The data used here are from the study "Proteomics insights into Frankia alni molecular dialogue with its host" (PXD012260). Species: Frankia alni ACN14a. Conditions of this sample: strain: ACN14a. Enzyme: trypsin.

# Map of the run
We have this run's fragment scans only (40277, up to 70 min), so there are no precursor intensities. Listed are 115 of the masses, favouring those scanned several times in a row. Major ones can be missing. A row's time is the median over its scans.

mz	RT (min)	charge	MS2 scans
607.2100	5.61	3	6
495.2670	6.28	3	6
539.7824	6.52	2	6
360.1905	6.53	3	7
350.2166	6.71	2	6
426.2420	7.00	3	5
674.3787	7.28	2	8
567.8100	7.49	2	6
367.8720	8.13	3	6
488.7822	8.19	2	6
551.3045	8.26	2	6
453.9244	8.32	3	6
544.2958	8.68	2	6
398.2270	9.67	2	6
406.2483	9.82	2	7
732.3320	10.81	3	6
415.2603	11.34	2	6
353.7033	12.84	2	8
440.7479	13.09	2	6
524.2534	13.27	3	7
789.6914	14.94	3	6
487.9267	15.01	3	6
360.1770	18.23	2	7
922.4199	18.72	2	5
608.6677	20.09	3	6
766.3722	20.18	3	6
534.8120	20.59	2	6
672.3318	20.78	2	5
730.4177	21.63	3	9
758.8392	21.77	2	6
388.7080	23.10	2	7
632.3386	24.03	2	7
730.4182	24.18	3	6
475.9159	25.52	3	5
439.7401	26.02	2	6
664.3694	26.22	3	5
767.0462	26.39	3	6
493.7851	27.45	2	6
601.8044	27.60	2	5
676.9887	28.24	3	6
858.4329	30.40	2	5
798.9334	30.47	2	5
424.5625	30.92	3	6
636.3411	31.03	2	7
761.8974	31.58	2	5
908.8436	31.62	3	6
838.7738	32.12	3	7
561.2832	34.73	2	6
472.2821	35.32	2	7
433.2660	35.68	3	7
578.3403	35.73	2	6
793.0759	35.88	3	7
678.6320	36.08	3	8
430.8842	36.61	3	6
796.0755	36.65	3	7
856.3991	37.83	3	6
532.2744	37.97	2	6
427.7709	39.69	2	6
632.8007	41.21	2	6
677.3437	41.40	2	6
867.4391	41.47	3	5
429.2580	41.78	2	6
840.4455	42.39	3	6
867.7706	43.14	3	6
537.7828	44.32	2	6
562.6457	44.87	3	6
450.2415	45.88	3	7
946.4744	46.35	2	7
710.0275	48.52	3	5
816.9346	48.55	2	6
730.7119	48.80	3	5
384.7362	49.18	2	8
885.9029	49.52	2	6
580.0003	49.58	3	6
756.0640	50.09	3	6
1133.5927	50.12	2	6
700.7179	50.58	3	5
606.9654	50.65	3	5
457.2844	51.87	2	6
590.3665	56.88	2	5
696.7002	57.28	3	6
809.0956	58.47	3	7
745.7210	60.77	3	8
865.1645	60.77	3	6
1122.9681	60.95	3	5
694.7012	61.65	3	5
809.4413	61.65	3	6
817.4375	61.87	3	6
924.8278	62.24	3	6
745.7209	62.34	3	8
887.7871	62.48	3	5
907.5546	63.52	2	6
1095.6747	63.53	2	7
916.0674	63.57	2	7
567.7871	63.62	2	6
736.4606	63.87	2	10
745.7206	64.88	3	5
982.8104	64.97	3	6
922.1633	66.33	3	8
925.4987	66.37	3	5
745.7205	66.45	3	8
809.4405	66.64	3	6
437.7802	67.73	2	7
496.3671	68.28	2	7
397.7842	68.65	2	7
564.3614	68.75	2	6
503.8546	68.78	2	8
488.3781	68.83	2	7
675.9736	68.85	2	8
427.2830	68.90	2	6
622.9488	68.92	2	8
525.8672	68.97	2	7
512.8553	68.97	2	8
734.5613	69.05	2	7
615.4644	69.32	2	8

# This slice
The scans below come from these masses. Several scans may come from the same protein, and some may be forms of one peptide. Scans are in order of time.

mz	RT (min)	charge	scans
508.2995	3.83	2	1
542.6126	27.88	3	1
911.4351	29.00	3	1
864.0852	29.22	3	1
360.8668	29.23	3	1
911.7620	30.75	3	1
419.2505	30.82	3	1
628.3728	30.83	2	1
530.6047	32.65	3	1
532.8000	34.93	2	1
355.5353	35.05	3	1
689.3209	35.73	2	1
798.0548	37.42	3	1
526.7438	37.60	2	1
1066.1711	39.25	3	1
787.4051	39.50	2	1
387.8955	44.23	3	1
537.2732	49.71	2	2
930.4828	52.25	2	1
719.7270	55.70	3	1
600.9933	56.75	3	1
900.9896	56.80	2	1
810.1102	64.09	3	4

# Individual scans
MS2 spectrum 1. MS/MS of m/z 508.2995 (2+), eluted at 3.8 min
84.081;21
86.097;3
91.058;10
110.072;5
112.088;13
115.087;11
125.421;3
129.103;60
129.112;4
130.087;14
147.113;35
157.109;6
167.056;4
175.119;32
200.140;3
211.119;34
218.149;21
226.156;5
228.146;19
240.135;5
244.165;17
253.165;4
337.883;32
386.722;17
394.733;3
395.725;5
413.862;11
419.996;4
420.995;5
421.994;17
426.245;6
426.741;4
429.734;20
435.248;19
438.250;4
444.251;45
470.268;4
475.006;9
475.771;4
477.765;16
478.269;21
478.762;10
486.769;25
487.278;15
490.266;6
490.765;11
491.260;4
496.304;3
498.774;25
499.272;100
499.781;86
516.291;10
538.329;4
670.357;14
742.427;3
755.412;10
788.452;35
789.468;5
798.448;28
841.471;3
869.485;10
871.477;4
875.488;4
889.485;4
Top candidate: ARPGRPHPK
Chance of being right: 0.40
Fragment ions: {"imm K-NH3": 84.081, "imm H": 110.072, "imm R-NH3": 112.088, "y1-H2O": 129.103, "imm R": 129.112, "y1-NH3": 130.087, "y1": 147.113, "b2-NH3": 211.119, "y2-H2O": 226.156, "b2": 228.146, "y2": 244.165, "b7^2+": 386.722, "y7^2+": 394.733, "b8-H2O^2+": 426.245, "b8-NH3^2+": 426.741, "b8^2+": 435.248, "y4": 478.269, "precursor-NH3^2+": 499.781, "b5": 538.329, "b7-NH3": 755.412, "y7": 788.452, "b8": 869.485}

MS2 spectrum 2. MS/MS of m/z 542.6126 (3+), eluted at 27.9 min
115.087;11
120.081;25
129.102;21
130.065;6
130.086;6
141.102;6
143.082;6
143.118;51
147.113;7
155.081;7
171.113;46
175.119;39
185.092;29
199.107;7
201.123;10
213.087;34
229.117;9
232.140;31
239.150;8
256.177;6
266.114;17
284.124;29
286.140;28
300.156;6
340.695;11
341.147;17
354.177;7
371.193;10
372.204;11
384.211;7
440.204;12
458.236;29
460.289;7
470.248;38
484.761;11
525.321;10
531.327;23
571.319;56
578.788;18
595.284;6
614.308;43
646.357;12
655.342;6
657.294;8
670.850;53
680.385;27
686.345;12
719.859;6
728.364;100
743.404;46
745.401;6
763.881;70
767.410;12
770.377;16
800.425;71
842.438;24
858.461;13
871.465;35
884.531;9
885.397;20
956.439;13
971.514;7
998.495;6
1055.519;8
Top candidate: VADLAARQDDLPEGR
Chance of being right: 0.99
Fragment ions: {"internal AA-CO": 115.087, "internal AA": 143.082, "a2": 143.118, "b2": 171.113, "y1": 175.119, "internal DL-CO": 201.123, "internal DL": 229.117, "y2": 232.140, "b3": 286.140, "internal ADL": 300.156, "internal ADLA": 371.193, "y4": 458.236, "y5": 571.319, "y10^2+": 578.788, "y11^2+": 614.308, "y12^2+": 670.850, "y6": 686.345, "y13^2+": 728.364, "y14^2+": 763.881, "b10": 1055.519}
Likely interfering peptide: DPAGPDAALTR, 2+, precursor 542.27. Ions: b2 213.087, b3 284.124, b4 341.147, y4 460.289, y5 531.327, y6 646.357, y7 743.404, y8 800.425, y9 871.465

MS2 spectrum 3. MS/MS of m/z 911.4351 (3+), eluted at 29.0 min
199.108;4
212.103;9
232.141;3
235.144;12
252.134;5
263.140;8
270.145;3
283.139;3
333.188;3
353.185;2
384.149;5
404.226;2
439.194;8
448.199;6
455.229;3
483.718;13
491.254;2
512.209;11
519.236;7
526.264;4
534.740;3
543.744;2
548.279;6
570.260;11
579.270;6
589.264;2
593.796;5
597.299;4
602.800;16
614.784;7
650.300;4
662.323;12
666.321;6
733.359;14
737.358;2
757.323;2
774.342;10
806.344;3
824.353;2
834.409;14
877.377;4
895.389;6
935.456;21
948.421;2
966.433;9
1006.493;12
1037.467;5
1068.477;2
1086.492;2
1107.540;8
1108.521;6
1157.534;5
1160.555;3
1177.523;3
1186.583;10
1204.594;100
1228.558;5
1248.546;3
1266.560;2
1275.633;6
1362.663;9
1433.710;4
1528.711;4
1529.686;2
Top candidate: YVPNGDQPGGTAAAASAPTATTANGSATGR
Chance of being right: 0.99
Fragment ions: {"internal PT": 199.108, "internal PN": 212.103, "y2": 232.141, "a2": 235.144, "internal APT-H2O": 252.134, "b2": 263.140, "internal APT": 270.145, "internal QPG": 283.139, "y3": 333.188, "internal PNGD": 384.149, "y4": 404.226, "internal PGGTAA": 455.229, "y5": 491.254, "internal PNGDQ": 512.209, "y6": 548.279, "y13-H2O^2+": 593.796, "y13^2+": 602.800, "y7": 662.323, "y8": 733.359, "b7-NH3": 757.323, "b7": 774.342, "y9": 834.409, "y10": 935.456, "y11": 1006.493, "b11-H2O": 1068.477, "b11": 1086.492, "y12": 1107.540, "b12": 1157.534, "y13-H2O": 1186.583, "y13": 1204.594, "b13": 1228.558, "y14": 1275.633, "y15": 1362.663, "y16": 1433.710, "b17": 1528.711}

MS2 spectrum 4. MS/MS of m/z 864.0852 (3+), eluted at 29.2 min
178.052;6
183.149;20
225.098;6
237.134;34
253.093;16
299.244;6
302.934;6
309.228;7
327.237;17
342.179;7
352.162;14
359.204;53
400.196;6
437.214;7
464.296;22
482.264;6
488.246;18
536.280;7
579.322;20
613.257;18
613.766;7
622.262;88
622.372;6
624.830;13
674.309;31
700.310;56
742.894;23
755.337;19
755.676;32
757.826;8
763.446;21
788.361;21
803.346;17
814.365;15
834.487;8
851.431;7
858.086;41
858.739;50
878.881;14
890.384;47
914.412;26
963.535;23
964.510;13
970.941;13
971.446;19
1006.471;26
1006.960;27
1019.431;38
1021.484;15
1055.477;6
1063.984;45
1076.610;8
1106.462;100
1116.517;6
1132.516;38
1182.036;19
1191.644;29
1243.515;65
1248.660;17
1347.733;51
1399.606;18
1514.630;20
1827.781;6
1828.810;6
Top candidate: KVVHDAIAEIDGVHSESEGEEPSR
Chance of being right: 0.99
Fragment ions: {"internal HS": 225.098, "internal VH": 237.134, "internal HD": 253.093, "a3": 299.244, "b3-H2O": 309.228, "b3": 327.237, "y3-NH3": 342.179, "internal VHD": 352.162, "y3": 359.204, "internal HDAI": 437.214, "b4": 464.296, "b9^2+": 482.264, "y4": 488.246, "b5": 579.322, "y11-H2O^2+": 613.257, "y11^2+": 622.262, "b12^2+": 624.830, "y6": 674.309, "y13^2+": 700.310, "b14^2+": 742.894, "y21^3+": 755.337, "y21^3+ isotope": 755.676, "y14^2+": 757.826, "b7": 763.446, "y22^3+": 788.361, "y7": 803.346, "y15^2+": 814.365, "b8": 834.487, "precursor-H2O^3+": 858.086, "y16^2+": 878.881, "y8": 890.384, "y17^2+": 914.412, "b9": 963.535, "y18^2+": 970.941, "y18^2+ isotope": 971.446, "y19^2+": 1006.471, "y9": 1019.431, "y20-NH3^2+": 1055.477, "y20^2+": 1063.984, "b10": 1076.610, "y10": 1106.462, "b21^2+": 1116.517, "y21^2+": 1132.516, "y22^2+": 1182.036, "b11": 1191.644, "y11": 1243.515, "b12": 1248.660, "b13": 1347.733, "y13": 1399.606, "y14": 1514.630, "y17": 1827.781}

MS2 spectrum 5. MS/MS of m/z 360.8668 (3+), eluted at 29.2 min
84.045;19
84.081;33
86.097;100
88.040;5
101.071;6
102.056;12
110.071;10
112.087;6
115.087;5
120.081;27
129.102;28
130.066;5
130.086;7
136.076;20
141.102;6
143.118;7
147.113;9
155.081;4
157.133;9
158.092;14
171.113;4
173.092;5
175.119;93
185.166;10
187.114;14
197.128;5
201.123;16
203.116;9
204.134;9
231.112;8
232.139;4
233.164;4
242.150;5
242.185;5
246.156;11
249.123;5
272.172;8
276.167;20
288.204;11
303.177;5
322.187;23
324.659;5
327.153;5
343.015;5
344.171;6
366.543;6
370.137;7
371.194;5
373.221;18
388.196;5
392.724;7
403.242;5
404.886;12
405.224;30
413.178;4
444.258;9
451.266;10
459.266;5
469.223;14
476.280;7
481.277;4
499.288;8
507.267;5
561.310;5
Top candidate: KLQELM(ox)FR
Chance of being right: 0.99
Fragment ions: {"imm E-H2O": 84.045, "imm K-NH3": 84.081, "imm L/I": 86.097, "imm Q": 101.071, "imm E": 102.056, "imm R-NH3": 112.087, "imm F": 120.081, "y1-NH3": 158.092, "y1": 175.119, "b2": 242.185, "y2": 322.187, "internal LQE": 371.194, "y3-CH4SO": 405.224, "y3": 469.223, "b4-H2O": 481.277, "b4": 499.288}

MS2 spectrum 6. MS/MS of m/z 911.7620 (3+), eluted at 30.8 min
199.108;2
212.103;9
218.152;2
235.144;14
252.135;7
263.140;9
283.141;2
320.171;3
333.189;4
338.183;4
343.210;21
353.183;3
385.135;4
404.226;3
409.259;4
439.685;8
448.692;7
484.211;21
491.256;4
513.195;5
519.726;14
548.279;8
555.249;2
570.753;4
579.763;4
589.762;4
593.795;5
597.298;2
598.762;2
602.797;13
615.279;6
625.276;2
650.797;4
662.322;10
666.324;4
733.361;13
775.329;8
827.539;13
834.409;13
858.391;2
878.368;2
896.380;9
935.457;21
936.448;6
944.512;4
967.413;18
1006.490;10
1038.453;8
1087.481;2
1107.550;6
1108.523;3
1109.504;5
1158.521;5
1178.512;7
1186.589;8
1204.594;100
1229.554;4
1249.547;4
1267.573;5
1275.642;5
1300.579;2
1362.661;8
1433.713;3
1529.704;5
Against scan 3, the neutral mass is about 0.98 Da heavier. Recurring here: scan 3's y10, y11, y12, y13, y13^2+, y14, y15 and y16. Moved by the same mass: that scan's b7 to 775.329, b11 to 1087.481, b12 to 1158.521, b13 to 1229.554, b17 to 1529.704.
Top candidate: YVPN(deam)GDQPGGTAAAASAPTATTANGSATGR
Chance of being right: 0.90
Fragment ions: {"internal PT": 199.108, "internal PGG": 212.103, "a2": 235.144, "b2": 263.140, "internal QPG": 283.141, "y3": 333.189, "internal PN(deam)GD": 385.135, "y4": 404.226, "y5": 491.256, "internal PN(deam)GDQ": 513.195, "y6": 548.279, "y13-H2O^2+": 593.795, "y13^2+": 602.797, "y7": 662.322, "y8": 733.361, "b7": 775.329, "y9": 834.409, "y10": 935.457, "y11": 1006.490, "b11": 1087.481, "y12": 1107.550, "b12": 1158.521, "y13-H2O": 1186.589, "y13": 1204.594, "b13": 1229.554, "y14": 1275.642, "b14": 1300.579, "y15": 1362.661, "y16": 1433.713, "b17": 1529.704}

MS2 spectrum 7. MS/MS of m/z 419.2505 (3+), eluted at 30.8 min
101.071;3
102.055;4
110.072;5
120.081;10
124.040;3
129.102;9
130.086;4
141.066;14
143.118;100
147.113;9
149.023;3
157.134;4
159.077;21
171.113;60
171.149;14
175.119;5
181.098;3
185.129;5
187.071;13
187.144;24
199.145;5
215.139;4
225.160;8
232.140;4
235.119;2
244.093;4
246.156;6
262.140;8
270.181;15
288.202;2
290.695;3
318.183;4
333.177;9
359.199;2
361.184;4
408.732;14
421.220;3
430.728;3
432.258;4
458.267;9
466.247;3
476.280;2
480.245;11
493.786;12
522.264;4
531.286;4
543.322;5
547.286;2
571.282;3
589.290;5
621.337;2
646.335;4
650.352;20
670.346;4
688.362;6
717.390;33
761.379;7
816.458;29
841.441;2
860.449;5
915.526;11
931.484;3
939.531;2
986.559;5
Top candidate: AVVAVVGERLDK
Chance of being right: 0.99
Fragment ions: {"imm E": 102.055, "y1-H2O": 129.102, "y1-NH3": 130.086, "a2": 143.118, "y1": 147.113, "b2": 171.113, "internal VV-CO": 171.149, "internal VV": 199.145, "y2": 262.140, "b3": 270.181, "y6^2+": 359.199, "y7^2+": 408.732, "b9-H2O^2+": 432.258, "y8^2+": 458.267, "y9^2+": 493.786, "y10^2+": 543.322, "y6": 717.390, "y7": 816.458, "y8": 915.526, "y9": 986.559}
Likely interfering peptide: GEGLFADK, 2+, precursor 418.71. Ions: b2 187.071, b3 244.093, y3 333.177, y4 480.245, y6 650.352

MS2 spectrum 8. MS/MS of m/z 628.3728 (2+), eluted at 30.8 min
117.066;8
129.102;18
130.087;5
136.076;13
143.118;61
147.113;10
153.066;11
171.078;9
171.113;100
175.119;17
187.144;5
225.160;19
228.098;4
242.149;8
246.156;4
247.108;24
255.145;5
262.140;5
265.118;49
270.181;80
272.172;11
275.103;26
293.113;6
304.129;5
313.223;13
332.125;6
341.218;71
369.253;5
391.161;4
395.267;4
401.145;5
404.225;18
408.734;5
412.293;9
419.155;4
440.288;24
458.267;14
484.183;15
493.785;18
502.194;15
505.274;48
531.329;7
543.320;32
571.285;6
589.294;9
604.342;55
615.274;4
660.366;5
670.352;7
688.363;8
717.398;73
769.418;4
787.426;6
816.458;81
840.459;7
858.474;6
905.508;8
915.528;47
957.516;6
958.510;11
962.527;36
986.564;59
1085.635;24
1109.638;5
Same neutral mass as scan 7, in a different charge state and at about the same time. Shared peaks include that scan's y2, y7, y7^2+, y8, y8^2+, y9, y9^2+ and y10^2+.
Top candidate: AVVAVVGERLDK
Chance of being right: 0.99
Fragment ions: {"y1-H2O": 129.102, "y1-NH3": 130.087, "a2": 143.118, "y1": 147.113, "b2": 171.113, "y2": 262.140, "b3": 270.181, "a4": 313.223, "b4": 341.218, "internal VVAV": 369.253, "y7^2+": 408.734, "a5": 412.293, "b5": 440.288, "y8^2+": 458.267, "y9^2+": 493.785, "y4": 531.329, "y10^2+": 543.320, "y5": 660.366, "y7": 816.458, "y8": 915.528, "y9": 986.564, "y10": 1085.635, "b11": 1109.638}
Likely interfering peptide: EYGSTLVTGTAR, 2+, precursor 627.82. Ions: y1 175.119, y2 246.156, b2 293.113, y4 404.225, y5 505.274, y6 604.342, y9 905.508, y10 962.527

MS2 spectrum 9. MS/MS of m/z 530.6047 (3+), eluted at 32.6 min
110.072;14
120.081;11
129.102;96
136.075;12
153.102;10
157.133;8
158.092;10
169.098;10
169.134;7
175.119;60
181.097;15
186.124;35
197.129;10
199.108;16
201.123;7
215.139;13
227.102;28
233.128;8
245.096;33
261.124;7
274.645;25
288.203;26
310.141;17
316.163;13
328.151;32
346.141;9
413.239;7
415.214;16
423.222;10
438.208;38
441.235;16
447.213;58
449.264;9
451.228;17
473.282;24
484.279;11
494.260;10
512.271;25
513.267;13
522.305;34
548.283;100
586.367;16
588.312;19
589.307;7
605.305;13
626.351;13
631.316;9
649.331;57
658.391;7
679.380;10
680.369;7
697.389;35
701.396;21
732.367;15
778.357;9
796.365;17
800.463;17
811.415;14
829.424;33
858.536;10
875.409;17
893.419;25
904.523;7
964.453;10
Top candidate: GKPETLAPM(ox)TPFER
Chance of being right: 0.98
Fragment ions: {"imm F": 120.081, "y1-NH3": 158.092, "b2-NH3": 169.098, "y1": 175.119, "internal TP-H2O": 181.097, "b2": 186.124, "internal TL-H2O": 197.129, "internal TP": 199.108, "internal TL": 215.139, "internal PE": 227.102, "internal PM(ox)": 245.096, "y4^2+": 274.645, "internal PET-H2O": 310.141, "y5-H2O^2+": 316.163, "internal PET": 328.151, "internal PM(ox)T": 346.141, "y7-CH4SO^2+": 415.214, "y7-H2O^2+": 438.208, "internal PETL": 441.235, "y7^2+": 447.213, "y3": 451.228, "internal PETLA": 512.271, "b5": 513.267, "y4": 548.283, "b6": 626.351, "y5-H2O": 631.316, "y5": 649.331, "b7-H2O": 679.380, "b7": 697.389, "y6-CH4SO": 732.367, "y6-H2O": 778.357, "y6": 796.365, "y7-CH4SO": 829.424, "y7-H2O": 875.409, "y7": 893.419, "y8": 964.453}

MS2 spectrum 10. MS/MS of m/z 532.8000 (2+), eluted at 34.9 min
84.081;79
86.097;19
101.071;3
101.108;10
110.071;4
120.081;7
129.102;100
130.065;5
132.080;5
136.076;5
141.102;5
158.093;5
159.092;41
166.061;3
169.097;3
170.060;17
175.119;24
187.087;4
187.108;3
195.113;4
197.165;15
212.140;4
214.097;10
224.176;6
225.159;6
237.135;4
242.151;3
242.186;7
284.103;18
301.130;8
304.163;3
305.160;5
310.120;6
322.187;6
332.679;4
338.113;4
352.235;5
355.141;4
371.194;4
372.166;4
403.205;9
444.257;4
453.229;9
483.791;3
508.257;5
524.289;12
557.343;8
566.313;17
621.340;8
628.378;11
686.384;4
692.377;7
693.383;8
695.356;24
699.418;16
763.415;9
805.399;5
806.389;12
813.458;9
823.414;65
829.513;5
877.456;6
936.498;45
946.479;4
Relative to scan 5, the neutral mass is about 15.99 Da lighter. The peaks in common include that scan's b2, y1 and y2. Shifted by that mass: that scan's y3 to 453.229.
Top candidate: KLQELMFR
Chance of being right: 0.99
Fragment ions: {"imm K-NH3": 84.081, "imm L/I": 86.097, "imm Q": 101.071, "a1": 101.108, "imm F": 120.081, "y1-NH3": 158.093, "y1": 175.119, "b2-H2O": 224.176, "b2-NH3": 225.159, "b2": 242.186, "y2-NH3": 305.160, "y2": 322.187, "b3-H2O": 352.235, "internal LQE": 371.194, "y6-H2O^2+": 403.205, "y3": 453.229, "precursor-NH3^2+": 524.289, "y4": 566.313, "y5": 695.356, "y6-H2O": 805.399, "y6-NH3": 806.389, "y6": 823.414, "y7": 936.498}

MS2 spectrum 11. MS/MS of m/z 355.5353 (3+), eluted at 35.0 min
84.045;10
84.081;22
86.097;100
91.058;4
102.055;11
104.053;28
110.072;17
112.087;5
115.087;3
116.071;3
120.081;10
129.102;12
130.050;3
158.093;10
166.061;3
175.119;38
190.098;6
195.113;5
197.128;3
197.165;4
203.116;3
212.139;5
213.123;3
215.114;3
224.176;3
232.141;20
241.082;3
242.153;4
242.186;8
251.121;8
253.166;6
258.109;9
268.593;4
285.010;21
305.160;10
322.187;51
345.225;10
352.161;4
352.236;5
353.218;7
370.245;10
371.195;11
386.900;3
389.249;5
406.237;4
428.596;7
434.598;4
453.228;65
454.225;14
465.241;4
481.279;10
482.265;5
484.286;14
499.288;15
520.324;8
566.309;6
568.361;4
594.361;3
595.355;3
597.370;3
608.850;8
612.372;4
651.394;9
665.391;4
Same neutral mass as scan 10, at another charge and at about the same time. Shared peaks include that scan's b2, y1, y2, y3 and y4.
Top candidate: KLQELMFR
Chance of being right: 0.99
Fragment ions: {"imm E-H2O": 84.045, "imm K-NH3": 84.081, "imm L/I": 86.097, "imm E": 102.055, "imm M": 104.053, "imm R-NH3": 112.087, "imm F": 120.081, "y1-NH3": 158.093, "y1": 175.119, "b2-H2O": 224.176, "b2": 242.186, "internal QE": 258.109, "y2-NH3": 305.160, "y2": 322.187, "b3-H2O": 352.236, "b3-NH3": 353.218, "b3": 370.245, "internal LQE": 371.195, "y3": 453.228, "b4-H2O": 481.279, "b4-NH3": 482.265, "b4": 499.288, "y4": 566.309, "b5-H2O": 594.361, "b5": 612.372}

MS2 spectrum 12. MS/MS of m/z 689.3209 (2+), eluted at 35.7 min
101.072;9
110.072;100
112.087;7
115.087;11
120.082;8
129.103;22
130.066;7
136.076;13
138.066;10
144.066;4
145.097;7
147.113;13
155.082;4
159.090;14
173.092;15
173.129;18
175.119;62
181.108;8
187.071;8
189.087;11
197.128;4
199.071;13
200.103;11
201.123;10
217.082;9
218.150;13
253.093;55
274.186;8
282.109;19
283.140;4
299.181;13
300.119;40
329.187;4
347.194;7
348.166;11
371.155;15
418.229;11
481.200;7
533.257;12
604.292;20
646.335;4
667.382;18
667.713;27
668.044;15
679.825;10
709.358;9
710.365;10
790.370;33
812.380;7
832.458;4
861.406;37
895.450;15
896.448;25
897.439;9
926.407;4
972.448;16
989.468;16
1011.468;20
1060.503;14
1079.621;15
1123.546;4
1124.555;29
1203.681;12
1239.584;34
Top candidate: DTTAQAWADAEAK
Chance of being right: 0.99
Fragment ions: {"imm Q": 101.072, "y1-H2O": 129.103, "y1": 147.113, "imm W": 159.090, "a2": 189.087, "b2-H2O": 199.071, "y2-NH3": 201.123, "b2": 217.082, "y2": 218.150, "b3-H2O": 300.119, "y3": 347.194, "b4-H2O": 371.155, "y4": 418.229, "y5": 533.257, "y6": 604.292, "y7": 790.370, "y8": 861.406, "y9-NH3": 972.448, "y9": 989.468, "y10": 1060.503}

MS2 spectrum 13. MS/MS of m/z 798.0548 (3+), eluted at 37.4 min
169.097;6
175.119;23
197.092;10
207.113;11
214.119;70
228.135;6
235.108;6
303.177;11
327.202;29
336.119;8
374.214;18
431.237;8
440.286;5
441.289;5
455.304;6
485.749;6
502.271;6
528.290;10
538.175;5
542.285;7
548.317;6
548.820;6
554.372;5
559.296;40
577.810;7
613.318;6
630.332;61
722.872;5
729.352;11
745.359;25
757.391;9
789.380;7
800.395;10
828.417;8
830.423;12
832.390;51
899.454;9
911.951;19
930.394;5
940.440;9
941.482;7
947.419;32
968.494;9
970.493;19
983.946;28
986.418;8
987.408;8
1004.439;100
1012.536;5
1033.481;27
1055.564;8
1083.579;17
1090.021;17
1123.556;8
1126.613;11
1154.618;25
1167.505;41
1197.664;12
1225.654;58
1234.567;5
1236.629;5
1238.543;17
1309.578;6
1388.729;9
Top candidate: VNIVSGRDELAAYGDSDAGQAQR
Chance of being right: 0.99
Fragment ions: {"y1": 175.119, "b2-NH3": 197.092, "internal AY-CO": 207.113, "b2": 214.119, "internal NI": 228.135, "internal AY": 235.108, "y2": 303.177, "b3": 327.202, "internal YGD": 336.119, "y3": 374.214, "b9^2+": 485.749, "y4": 502.271, "y5": 559.296, "b11^2+": 577.810, "y6": 630.332, "y7": 745.359, "y8": 832.390, "y9-NH3": 930.394, "y9": 947.419, "b9": 970.493, "y19^2+": 983.946, "y10-NH3": 987.408, "y10": 1004.439, "y20^2+": 1033.481, "b10": 1083.579, "y21^2+": 1090.021, "b11": 1154.618, "y11": 1167.505, "a12": 1197.664, "b12": 1225.654, "y12": 1238.543, "y13": 1309.578, "b13": 1388.729}

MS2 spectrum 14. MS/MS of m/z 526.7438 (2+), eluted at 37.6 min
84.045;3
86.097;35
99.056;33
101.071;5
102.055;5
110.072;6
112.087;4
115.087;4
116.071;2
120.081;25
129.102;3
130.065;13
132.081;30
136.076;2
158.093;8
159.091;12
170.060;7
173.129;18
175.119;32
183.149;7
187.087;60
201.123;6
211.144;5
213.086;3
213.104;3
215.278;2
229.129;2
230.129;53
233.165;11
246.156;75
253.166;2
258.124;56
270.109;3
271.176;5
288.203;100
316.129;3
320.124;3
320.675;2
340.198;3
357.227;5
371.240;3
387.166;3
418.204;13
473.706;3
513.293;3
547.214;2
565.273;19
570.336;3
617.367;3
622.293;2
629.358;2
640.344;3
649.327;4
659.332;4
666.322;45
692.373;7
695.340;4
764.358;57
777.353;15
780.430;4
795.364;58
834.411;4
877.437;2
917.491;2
Top candidate: AWETFGDAR
Chance of being right: 0.99
Fragment ions: {"imm E-H2O": 84.045, "imm E": 102.055, "imm R-NH3": 112.087, "imm F": 120.081, "y1-NH3": 158.093, "imm W": 159.091, "y1": 175.119, "y2-NH3": 229.129, "a2": 230.129, "y2": 246.156, "b2": 258.124, "internal WE": 316.129, "internal FGD": 320.124, "b3": 387.166, "y4": 418.204, "y5": 565.273, "y6": 666.322, "y7-H2O": 777.353, "y7": 795.364}

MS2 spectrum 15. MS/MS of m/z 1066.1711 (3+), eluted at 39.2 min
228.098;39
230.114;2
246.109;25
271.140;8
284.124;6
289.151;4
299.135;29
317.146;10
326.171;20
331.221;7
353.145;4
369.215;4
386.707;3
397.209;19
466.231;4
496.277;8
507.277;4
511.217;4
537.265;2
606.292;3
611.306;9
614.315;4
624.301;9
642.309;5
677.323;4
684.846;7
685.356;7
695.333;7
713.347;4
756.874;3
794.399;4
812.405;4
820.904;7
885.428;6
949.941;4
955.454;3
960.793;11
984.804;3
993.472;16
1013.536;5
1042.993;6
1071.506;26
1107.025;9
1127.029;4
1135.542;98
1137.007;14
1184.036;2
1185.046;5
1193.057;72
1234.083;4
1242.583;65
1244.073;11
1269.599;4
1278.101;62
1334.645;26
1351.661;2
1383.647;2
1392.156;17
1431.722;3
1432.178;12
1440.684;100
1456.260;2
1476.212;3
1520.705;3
Top candidate: TGSAPDLAVDGAGVSEEQGSPEEAGLSPQERR
Chance of being right: 0.99
Fragment ions: {"b3-H2O": 228.098, "b3": 246.109, "internal APD": 284.124, "a4": 289.151, "b4-H2O": 299.135, "b4": 317.146, "internal PDL": 326.171, "y2": 331.221, "y6^2+": 386.707, "internal APDL": 397.209, "internal PDLAV": 496.277, "y9^2+": 507.277, "b6-H2O": 511.217, "internal PDLAVD": 611.306, "a7": 614.315, "b7-H2O": 624.301, "b7": 642.309, "y12^2+": 684.846, "a8": 685.356, "b8-H2O": 695.333, "b8": 713.347, "y14^2+": 756.874, "b9-H2O": 794.399, "y15^2+": 820.904, "y16^2+": 885.428, "y17^2+": 949.941, "y18^2+": 993.472, "y19^2+": 1042.993, "y20^2+": 1071.506, "y21^2+": 1107.025, "y22-NH3^2+": 1127.029, "y22^2+": 1135.542, "y23-H2O^2+": 1184.036, "y23^2+": 1193.057, "y24-NH3^2+": 1234.083, "y24^2+": 1242.583, "y25-NH3^2+": 1269.599, "y25^2+": 1278.101, "y26^2+": 1334.645, "y12-NH3": 1351.661, "y27-NH3^2+": 1383.647, "y27^2+": 1392.156, "y28-NH3^2+": 1432.178, "y28^2+": 1440.684, "y29^2+": 1476.212}

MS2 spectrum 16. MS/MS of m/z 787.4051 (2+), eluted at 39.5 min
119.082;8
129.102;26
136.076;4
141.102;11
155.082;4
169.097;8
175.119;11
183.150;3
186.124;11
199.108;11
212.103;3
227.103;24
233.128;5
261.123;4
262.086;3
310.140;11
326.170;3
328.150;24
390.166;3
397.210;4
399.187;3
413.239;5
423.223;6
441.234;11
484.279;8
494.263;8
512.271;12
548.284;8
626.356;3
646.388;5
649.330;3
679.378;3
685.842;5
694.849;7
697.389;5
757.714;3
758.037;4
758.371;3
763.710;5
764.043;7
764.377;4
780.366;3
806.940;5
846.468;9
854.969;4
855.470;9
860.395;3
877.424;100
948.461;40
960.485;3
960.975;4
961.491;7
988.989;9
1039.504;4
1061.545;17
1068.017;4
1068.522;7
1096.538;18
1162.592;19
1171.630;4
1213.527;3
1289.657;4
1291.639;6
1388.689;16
Relative to scan 9, this peptide measures about 16.00 Da lighter. Shared peaks include scan 9's b2, b6, b7, y1, y4 and y5. Moved by the same mass: scan 9's y6 to 780.366, y7 to 877.424, y8 to 948.461.
Top candidate: GKPETLAPMTPFER
Chance of being right: 0.99
Fragment ions: {"b2-NH3": 169.097, "y1": 175.119, "b2": 186.124, "internal TP": 199.108, "internal PE": 227.103, "internal PET-H2O": 310.140, "internal PET": 328.150, "internal PETL": 441.234, "internal PETLA": 512.271, "y4": 548.284, "b6": 626.356, "y5": 649.330, "b7-H2O": 679.378, "y12-H2O^2+": 685.842, "y12^2+": 694.849, "b7": 697.389, "y6": 780.366, "y7-NH3": 860.395, "y7": 877.424, "y8": 948.461, "y9": 1061.545, "y10": 1162.592, "y11": 1291.639, "y12": 1388.689}
Likely interfering peptide: APGGTGGGGEREYPLDAETTVIGR, 3+, precursor 787.39. Ions: y6 646.388, y8 846.468, y9 961.491, y11 1171.630

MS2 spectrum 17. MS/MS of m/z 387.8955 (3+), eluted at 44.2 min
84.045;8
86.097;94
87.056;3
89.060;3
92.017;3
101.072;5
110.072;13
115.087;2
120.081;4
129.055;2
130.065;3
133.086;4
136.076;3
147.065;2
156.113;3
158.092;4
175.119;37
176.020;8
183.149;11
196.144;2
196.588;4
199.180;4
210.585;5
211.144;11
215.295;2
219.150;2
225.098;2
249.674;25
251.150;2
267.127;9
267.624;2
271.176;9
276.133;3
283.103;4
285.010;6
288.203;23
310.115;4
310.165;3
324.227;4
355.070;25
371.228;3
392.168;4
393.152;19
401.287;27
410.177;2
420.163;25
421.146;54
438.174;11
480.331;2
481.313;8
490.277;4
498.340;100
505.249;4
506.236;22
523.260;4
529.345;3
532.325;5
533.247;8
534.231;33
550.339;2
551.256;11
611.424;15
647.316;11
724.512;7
Top candidate: QGDHLLPLLR
Chance of being right: 0.99
Fragment ions: {"imm Q-NH3": 84.045, "imm L/I": 86.097, "a1": 101.072, "imm H": 110.072, "a2": 158.092, "y1": 175.119, "internal LP-CO": 183.149, "b4-H2O^2+": 210.585, "internal LP": 211.144, "y4^2+": 249.674, "internal HL": 251.150, "b5-H2O^2+": 267.127, "y2-NH3": 271.176, "b5^2+": 276.133, "b3-H2O": 283.103, "y2": 288.203, "internal GDH": 310.115, "internal LLP": 324.227, "y3": 401.287, "a4": 410.177, "b4-H2O": 420.163, "b4-NH3": 421.146, "b4": 438.174, "y4-H2O": 480.331, "y4-NH3": 481.313, "y4": 498.340, "a5": 523.260, "b5-H2O": 533.247, "b5-NH3": 534.231, "b5": 551.256, "y5": 611.424, "b6-NH3": 647.316, "y6": 724.512}

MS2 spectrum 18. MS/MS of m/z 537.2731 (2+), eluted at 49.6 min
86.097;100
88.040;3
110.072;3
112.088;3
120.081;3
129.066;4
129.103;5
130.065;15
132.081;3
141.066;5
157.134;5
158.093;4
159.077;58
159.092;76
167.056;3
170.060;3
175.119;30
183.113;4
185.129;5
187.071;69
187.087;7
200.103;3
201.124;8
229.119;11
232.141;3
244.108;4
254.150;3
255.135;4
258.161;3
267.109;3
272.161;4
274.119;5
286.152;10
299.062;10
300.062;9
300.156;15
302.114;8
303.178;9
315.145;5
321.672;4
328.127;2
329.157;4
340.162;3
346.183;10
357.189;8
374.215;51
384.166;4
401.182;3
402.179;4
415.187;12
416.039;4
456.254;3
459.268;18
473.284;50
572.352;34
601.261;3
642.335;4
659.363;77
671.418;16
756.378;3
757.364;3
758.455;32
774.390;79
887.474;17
Top candidate: DALDWVAQR
Chance of being right: 0.99
Fragment ions: {"imm L/I": 86.097, "a1": 88.040, "imm R-NH3": 112.088, "internal AL-CO": 157.134, "y1-NH3": 158.093, "a2": 159.077, "imm W": 159.092, "y1": 175.119, "internal AL": 185.129, "b2": 187.071, "internal AQ": 200.103, "internal LD-CO": 201.124, "internal LD": 229.119, "a3": 272.161, "internal DW-CO": 274.119, "y2-NH3": 286.152, "b3": 300.156, "internal DW": 302.114, "y2": 303.178, "y5-NH3^2+": 321.672, "y3-NH3": 357.189, "y3": 374.215, "internal DWV": 401.182, "b4": 415.187, "y4-NH3": 456.254, "y4": 473.284, "b5": 601.261, "y5-NH3": 642.335, "y5": 659.363, "y6-H2O": 756.378, "y6-NH3": 757.364, "y6": 774.390, "y7": 887.474}
Likely interfering peptide: AGWSVLINGR, 2+, precursor 536.80. Ions: b2 129.066, y2 232.141, b3 315.145, y3 346.183, b4 402.179, y4 459.268, y5 572.352, y6 671.418, y7 758.455

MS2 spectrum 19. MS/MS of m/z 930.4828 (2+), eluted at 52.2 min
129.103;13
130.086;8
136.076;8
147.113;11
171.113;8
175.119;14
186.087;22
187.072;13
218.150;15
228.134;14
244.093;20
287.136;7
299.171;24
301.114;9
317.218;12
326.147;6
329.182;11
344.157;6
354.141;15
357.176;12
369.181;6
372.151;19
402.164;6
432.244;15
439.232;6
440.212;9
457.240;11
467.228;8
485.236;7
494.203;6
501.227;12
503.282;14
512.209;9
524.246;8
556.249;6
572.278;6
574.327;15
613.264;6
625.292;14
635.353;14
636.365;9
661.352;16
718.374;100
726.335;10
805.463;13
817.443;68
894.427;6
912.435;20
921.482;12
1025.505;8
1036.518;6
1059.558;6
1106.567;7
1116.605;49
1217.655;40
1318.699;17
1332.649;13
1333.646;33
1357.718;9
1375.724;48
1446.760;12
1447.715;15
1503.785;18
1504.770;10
Top candidate: IGGEGAGTTWLVGSAADVAK
Chance of being right: 0.99
Fragment ions: {"y1-H2O": 129.103, "y1-NH3": 130.086, "y1": 147.113, "b2": 171.113, "internal GE": 187.072, "y2": 218.150, "b3": 228.134, "internal GGE": 244.093, "internal GAGT": 287.136, "internal GGEG": 301.114, "y3": 317.218, "a4": 329.182, "b4": 357.176, "y4": 432.244, "a6": 457.240, "b6-H2O": 467.228, "b6": 485.236, "y5": 503.282, "b7-H2O": 524.246, "b8-H2O": 625.292, "y7": 661.352, "y8": 718.374, "b9-H2O": 726.335, "y9": 817.443, "precursor-H2O^2+": 921.482, "b11-H2O": 1025.505, "y11": 1116.605, "y12": 1217.655, "y13": 1318.699, "y14-H2O": 1357.718, "y14": 1375.724, "y15": 1446.760, "y16": 1503.785}
Likely interfering peptide: ANLLNPEADDAVPYVTR, 2+, precursor 929.47. Ions: y1 175.119, b2 186.087, b3 299.171, y5 635.353, y7 805.463, y12 1332.649

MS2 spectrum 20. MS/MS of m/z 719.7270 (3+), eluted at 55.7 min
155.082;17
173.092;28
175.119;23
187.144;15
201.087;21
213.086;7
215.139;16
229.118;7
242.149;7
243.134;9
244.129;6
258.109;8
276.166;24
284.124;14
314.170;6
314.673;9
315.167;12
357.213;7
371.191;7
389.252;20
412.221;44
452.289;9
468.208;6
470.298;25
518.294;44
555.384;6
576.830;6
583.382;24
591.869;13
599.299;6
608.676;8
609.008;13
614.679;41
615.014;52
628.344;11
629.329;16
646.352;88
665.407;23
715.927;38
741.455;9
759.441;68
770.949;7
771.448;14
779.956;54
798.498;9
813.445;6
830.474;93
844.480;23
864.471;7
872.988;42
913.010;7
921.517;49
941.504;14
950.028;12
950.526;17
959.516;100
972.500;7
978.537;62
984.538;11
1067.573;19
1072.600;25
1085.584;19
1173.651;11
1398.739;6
Top candidate: LDKLIGTGGETLEALQELTR
Chance of being right: 0.99
Fragment ions: {"internal EA-CO": 173.092, "y1": 175.119, "internal TL-CO": 187.144, "internal EA": 201.087, "internal TL": 215.139, "b2": 229.118, "internal LQ": 242.149, "internal LE": 243.134, "internal DK": 244.129, "internal QE": 258.109, "y2": 276.166, "internal LEA": 314.170, "y5-H2O^2+": 314.673, "y5-NH3^2+": 315.167, "b3": 357.213, "internal LQE": 371.191, "y3": 389.252, "b4-H2O": 452.289, "b4": 470.298, "y4": 518.294, "a5": 555.384, "b5": 583.382, "y5-H2O": 628.344, "y5-NH3": 629.329, "y5": 646.352, "b7": 741.455, "y6": 759.441, "y7-NH3": 813.445, "y7": 830.474, "b18^2+": 941.504, "y8": 959.516, "b10": 984.538, "b11-H2O": 1067.573, "y9": 1072.600, "b11": 1085.584, "y10": 1173.651, "b14": 1398.739}

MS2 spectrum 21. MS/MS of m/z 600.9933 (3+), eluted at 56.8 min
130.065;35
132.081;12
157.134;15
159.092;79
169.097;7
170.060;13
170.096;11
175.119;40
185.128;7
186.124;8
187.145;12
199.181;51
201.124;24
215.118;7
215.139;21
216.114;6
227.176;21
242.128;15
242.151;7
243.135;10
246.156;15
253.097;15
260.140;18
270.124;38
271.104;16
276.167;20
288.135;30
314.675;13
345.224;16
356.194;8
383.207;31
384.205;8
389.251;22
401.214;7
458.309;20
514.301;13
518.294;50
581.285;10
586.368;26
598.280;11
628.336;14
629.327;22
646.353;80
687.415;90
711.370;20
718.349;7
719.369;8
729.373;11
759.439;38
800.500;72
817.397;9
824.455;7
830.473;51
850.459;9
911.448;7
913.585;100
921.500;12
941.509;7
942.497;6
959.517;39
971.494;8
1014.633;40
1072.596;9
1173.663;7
Compared with scan 20, this peptide measures about 356.20 Da lighter. Shared peaks include that scan's y2, y3, y4, y5, y6, y7, y8 and y9. Moved by the same mass: scan 20's b5 to 227.176 (b2 here), b10 to 628.336 (b7 here), b11 to 729.373 (b8 here).
Top candidate: LIGTGGETLEALQELTR
Chance of being right: 0.99
Fragment ions: {"y1": 175.119, "y3-H2O^2+": 186.124, "a2": 199.181, "b2": 227.176, "y2": 276.167, "y5-H2O^2+": 314.675, "y3": 389.251, "y4": 518.294, "b7": 628.336, "y5-NH3": 629.327, "y5": 646.353, "b8-H2O": 711.370, "b8": 729.373, "y6": 759.439, "b9-H2O": 824.455, "y7": 830.473, "y8-H2O": 941.509, "y8-NH3": 942.497, "y8": 959.517, "y9": 1072.596}
Likely interfering peptide: WTLLTQLVAR, 2+, precursor 600.86. Ions: y2 246.156, b2 288.135, y3 345.224, y4 458.309, b4 514.301, y5 586.368, y6 687.415, y7 800.500, y8 913.585, y9 1014.633

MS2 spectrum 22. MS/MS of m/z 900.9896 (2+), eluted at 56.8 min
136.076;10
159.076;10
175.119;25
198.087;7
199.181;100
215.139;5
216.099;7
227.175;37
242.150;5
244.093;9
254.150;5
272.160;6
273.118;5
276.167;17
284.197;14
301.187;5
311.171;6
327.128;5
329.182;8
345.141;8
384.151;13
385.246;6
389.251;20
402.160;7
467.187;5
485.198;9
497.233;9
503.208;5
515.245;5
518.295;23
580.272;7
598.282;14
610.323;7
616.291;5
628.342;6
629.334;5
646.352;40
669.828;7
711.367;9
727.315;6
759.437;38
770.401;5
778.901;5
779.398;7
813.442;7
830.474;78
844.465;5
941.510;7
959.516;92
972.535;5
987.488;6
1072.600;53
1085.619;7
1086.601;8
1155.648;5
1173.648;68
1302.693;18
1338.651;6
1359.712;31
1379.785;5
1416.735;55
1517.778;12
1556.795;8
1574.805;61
Same neutral mass as scan 21, in a different charge state and at about the same time. The peaks in common include that scan's y2, y3, y4, y5, y6, y7, y8 and y9.
Top candidate: LIGTGGETLEALQELTR
Chance of being right: 0.99
Fragment ions: {"internal GT": 159.076, "y1": 175.119, "internal GTG-H2O": 198.087, "a2": 199.181, "internal TL": 215.139, "internal GTG": 216.099, "b2": 227.175, "internal LQ": 242.150, "internal GGE": 244.093, "internal IGT-H2O": 254.150, "internal IGT": 272.160, "internal GTGG": 273.118, "y2": 276.167, "b3": 284.197, "internal IGTG": 329.182, "internal TGGE": 345.141, "b4": 385.246, "y3": 389.251, "y4": 518.295, "b7-H2O": 610.323, "y5": 646.352, "b8-H2O": 711.367, "y6": 759.437, "y15-H2O^2+": 778.901, "y15-NH3^2+": 779.398, "y7-NH3": 813.442, "y7": 830.474, "y8-H2O": 941.510, "y8": 959.516, "y9": 1072.600, "y10": 1173.648, "y11": 1302.693, "y12": 1359.712, "y13": 1416.735, "y14": 1517.778, "y15-H2O": 1556.795, "y15": 1574.805}

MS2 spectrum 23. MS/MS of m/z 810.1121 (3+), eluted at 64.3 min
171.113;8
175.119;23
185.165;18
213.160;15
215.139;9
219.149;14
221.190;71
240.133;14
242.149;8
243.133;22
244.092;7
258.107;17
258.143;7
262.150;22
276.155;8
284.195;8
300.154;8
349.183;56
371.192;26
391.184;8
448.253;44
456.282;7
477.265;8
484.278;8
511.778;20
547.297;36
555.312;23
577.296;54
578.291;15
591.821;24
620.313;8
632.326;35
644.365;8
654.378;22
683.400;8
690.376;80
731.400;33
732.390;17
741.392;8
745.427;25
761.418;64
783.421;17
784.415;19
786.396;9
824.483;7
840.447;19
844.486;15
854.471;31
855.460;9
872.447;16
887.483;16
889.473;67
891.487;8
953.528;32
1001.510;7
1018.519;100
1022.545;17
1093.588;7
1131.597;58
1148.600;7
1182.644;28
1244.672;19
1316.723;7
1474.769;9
Top candidate: no confident match
Seems to contain ions of: LGIEAAVEAVSAALLEQAIEVSSR, 3+, precursor 809.44. Ions: b2 171.113, y1 175.119, y2 262.150, b3 284.195, y3 349.183, y4 448.253, b5 484.278, b6 555.312, y5 577.296, b7 654.378, y6 690.376, y7 761.418, b8 783.421, y8 889.473, b10 953.528, y9 1018.519, y10 1131.597, b13 1182.644

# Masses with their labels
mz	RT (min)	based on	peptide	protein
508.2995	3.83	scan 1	ARPGRPHPK (only a guess)	ssuD, if the peptide is right
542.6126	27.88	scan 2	VADLAARQDDLPEGR	ssuD
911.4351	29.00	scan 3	YVPNGDQPGGTAAAASAPTATTANGSATGR	Uncharacterized protein (Q0RRJ2)
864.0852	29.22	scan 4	KVVHDAIAEIDGVHSESEGEEPSR	R3H domain-containing protein (Q0RAN8)
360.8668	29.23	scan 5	KLQELM(ox)FR	Uncharacterized protein (Q0RRJ2)
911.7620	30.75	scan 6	YVPN(deam)GDQPGGTAAAASAPTATTANGSATGR	Uncharacterized protein (Q0RRJ2)
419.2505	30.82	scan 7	AVVAVVGERLDK	R3H domain-containing protein (Q0RAN8)
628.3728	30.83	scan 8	AVVAVVGERLDK	R3H domain-containing protein (Q0RAN8)
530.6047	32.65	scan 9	GKPETLAPM(ox)TPFER	R3H domain-containing protein (Q0RAN8)
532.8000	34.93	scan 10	KLQELMFR	Uncharacterized protein (Q0RRJ2)
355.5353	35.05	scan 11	KLQELMFR	Uncharacterized protein (Q0RRJ2)
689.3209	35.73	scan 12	DTTAQAWADAEAK	ssuD
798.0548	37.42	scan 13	VNIVSGRDELAAYGDSDAGQAQR	ssuD
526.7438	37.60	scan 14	AWETFGDAR	Uncharacterized protein (Q0RRJ2)
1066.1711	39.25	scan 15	TGSAPDLAVDGAGVSEEQGSPEEAGLSPQERR	R3H domain-containing protein (Q0RAN8)
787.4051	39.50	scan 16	GKPETLAPMTPFER	R3H domain-containing protein (Q0RAN8)
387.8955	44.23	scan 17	QGDHLLPLLR	ssuD
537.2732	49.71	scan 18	DALDWVAQR	Uncharacterized protein (Q0RRJ2)
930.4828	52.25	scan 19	IGGEGAGTTWLVGSAADVAK	ssuD
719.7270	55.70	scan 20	LDKLIGTGGETLEALQELTR	R3H domain-containing protein (Q0RAN8)
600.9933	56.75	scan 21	LIGTGGETLEALQELTR	R3H domain-containing protein (Q0RAN8)
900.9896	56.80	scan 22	LIGTGGETLEALQELTR	R3H domain-containing protein (Q0RAN8)
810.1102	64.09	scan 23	no label	-

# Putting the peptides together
- Scans 2, 12, 13, 17 and 19: 5 peptides of Alkanesulfonate monooxygenase (ssuD, Q0RHF4). These scans cover residues 106-128, 240-267, 299-318 and 345-354 of its 357 residues. Scan 1 may belong here too.
- Scans 3, 5, 6, 10, 11, 14 and 18: 4 peptides of Uncharacterized protein (FRAAL1164, Q0RRJ2). These scans cover residues 18-34 and 65-103 of its 115 residues.
- Scans 4, 7, 8, 9, 15, 16, 20, 21 and 22: 6 peptides of R3H domain-containing protein (FRAAL6880, Q0RAN8). These scans cover residues 2-33, 70-98 and 141-178 of its 185 residues.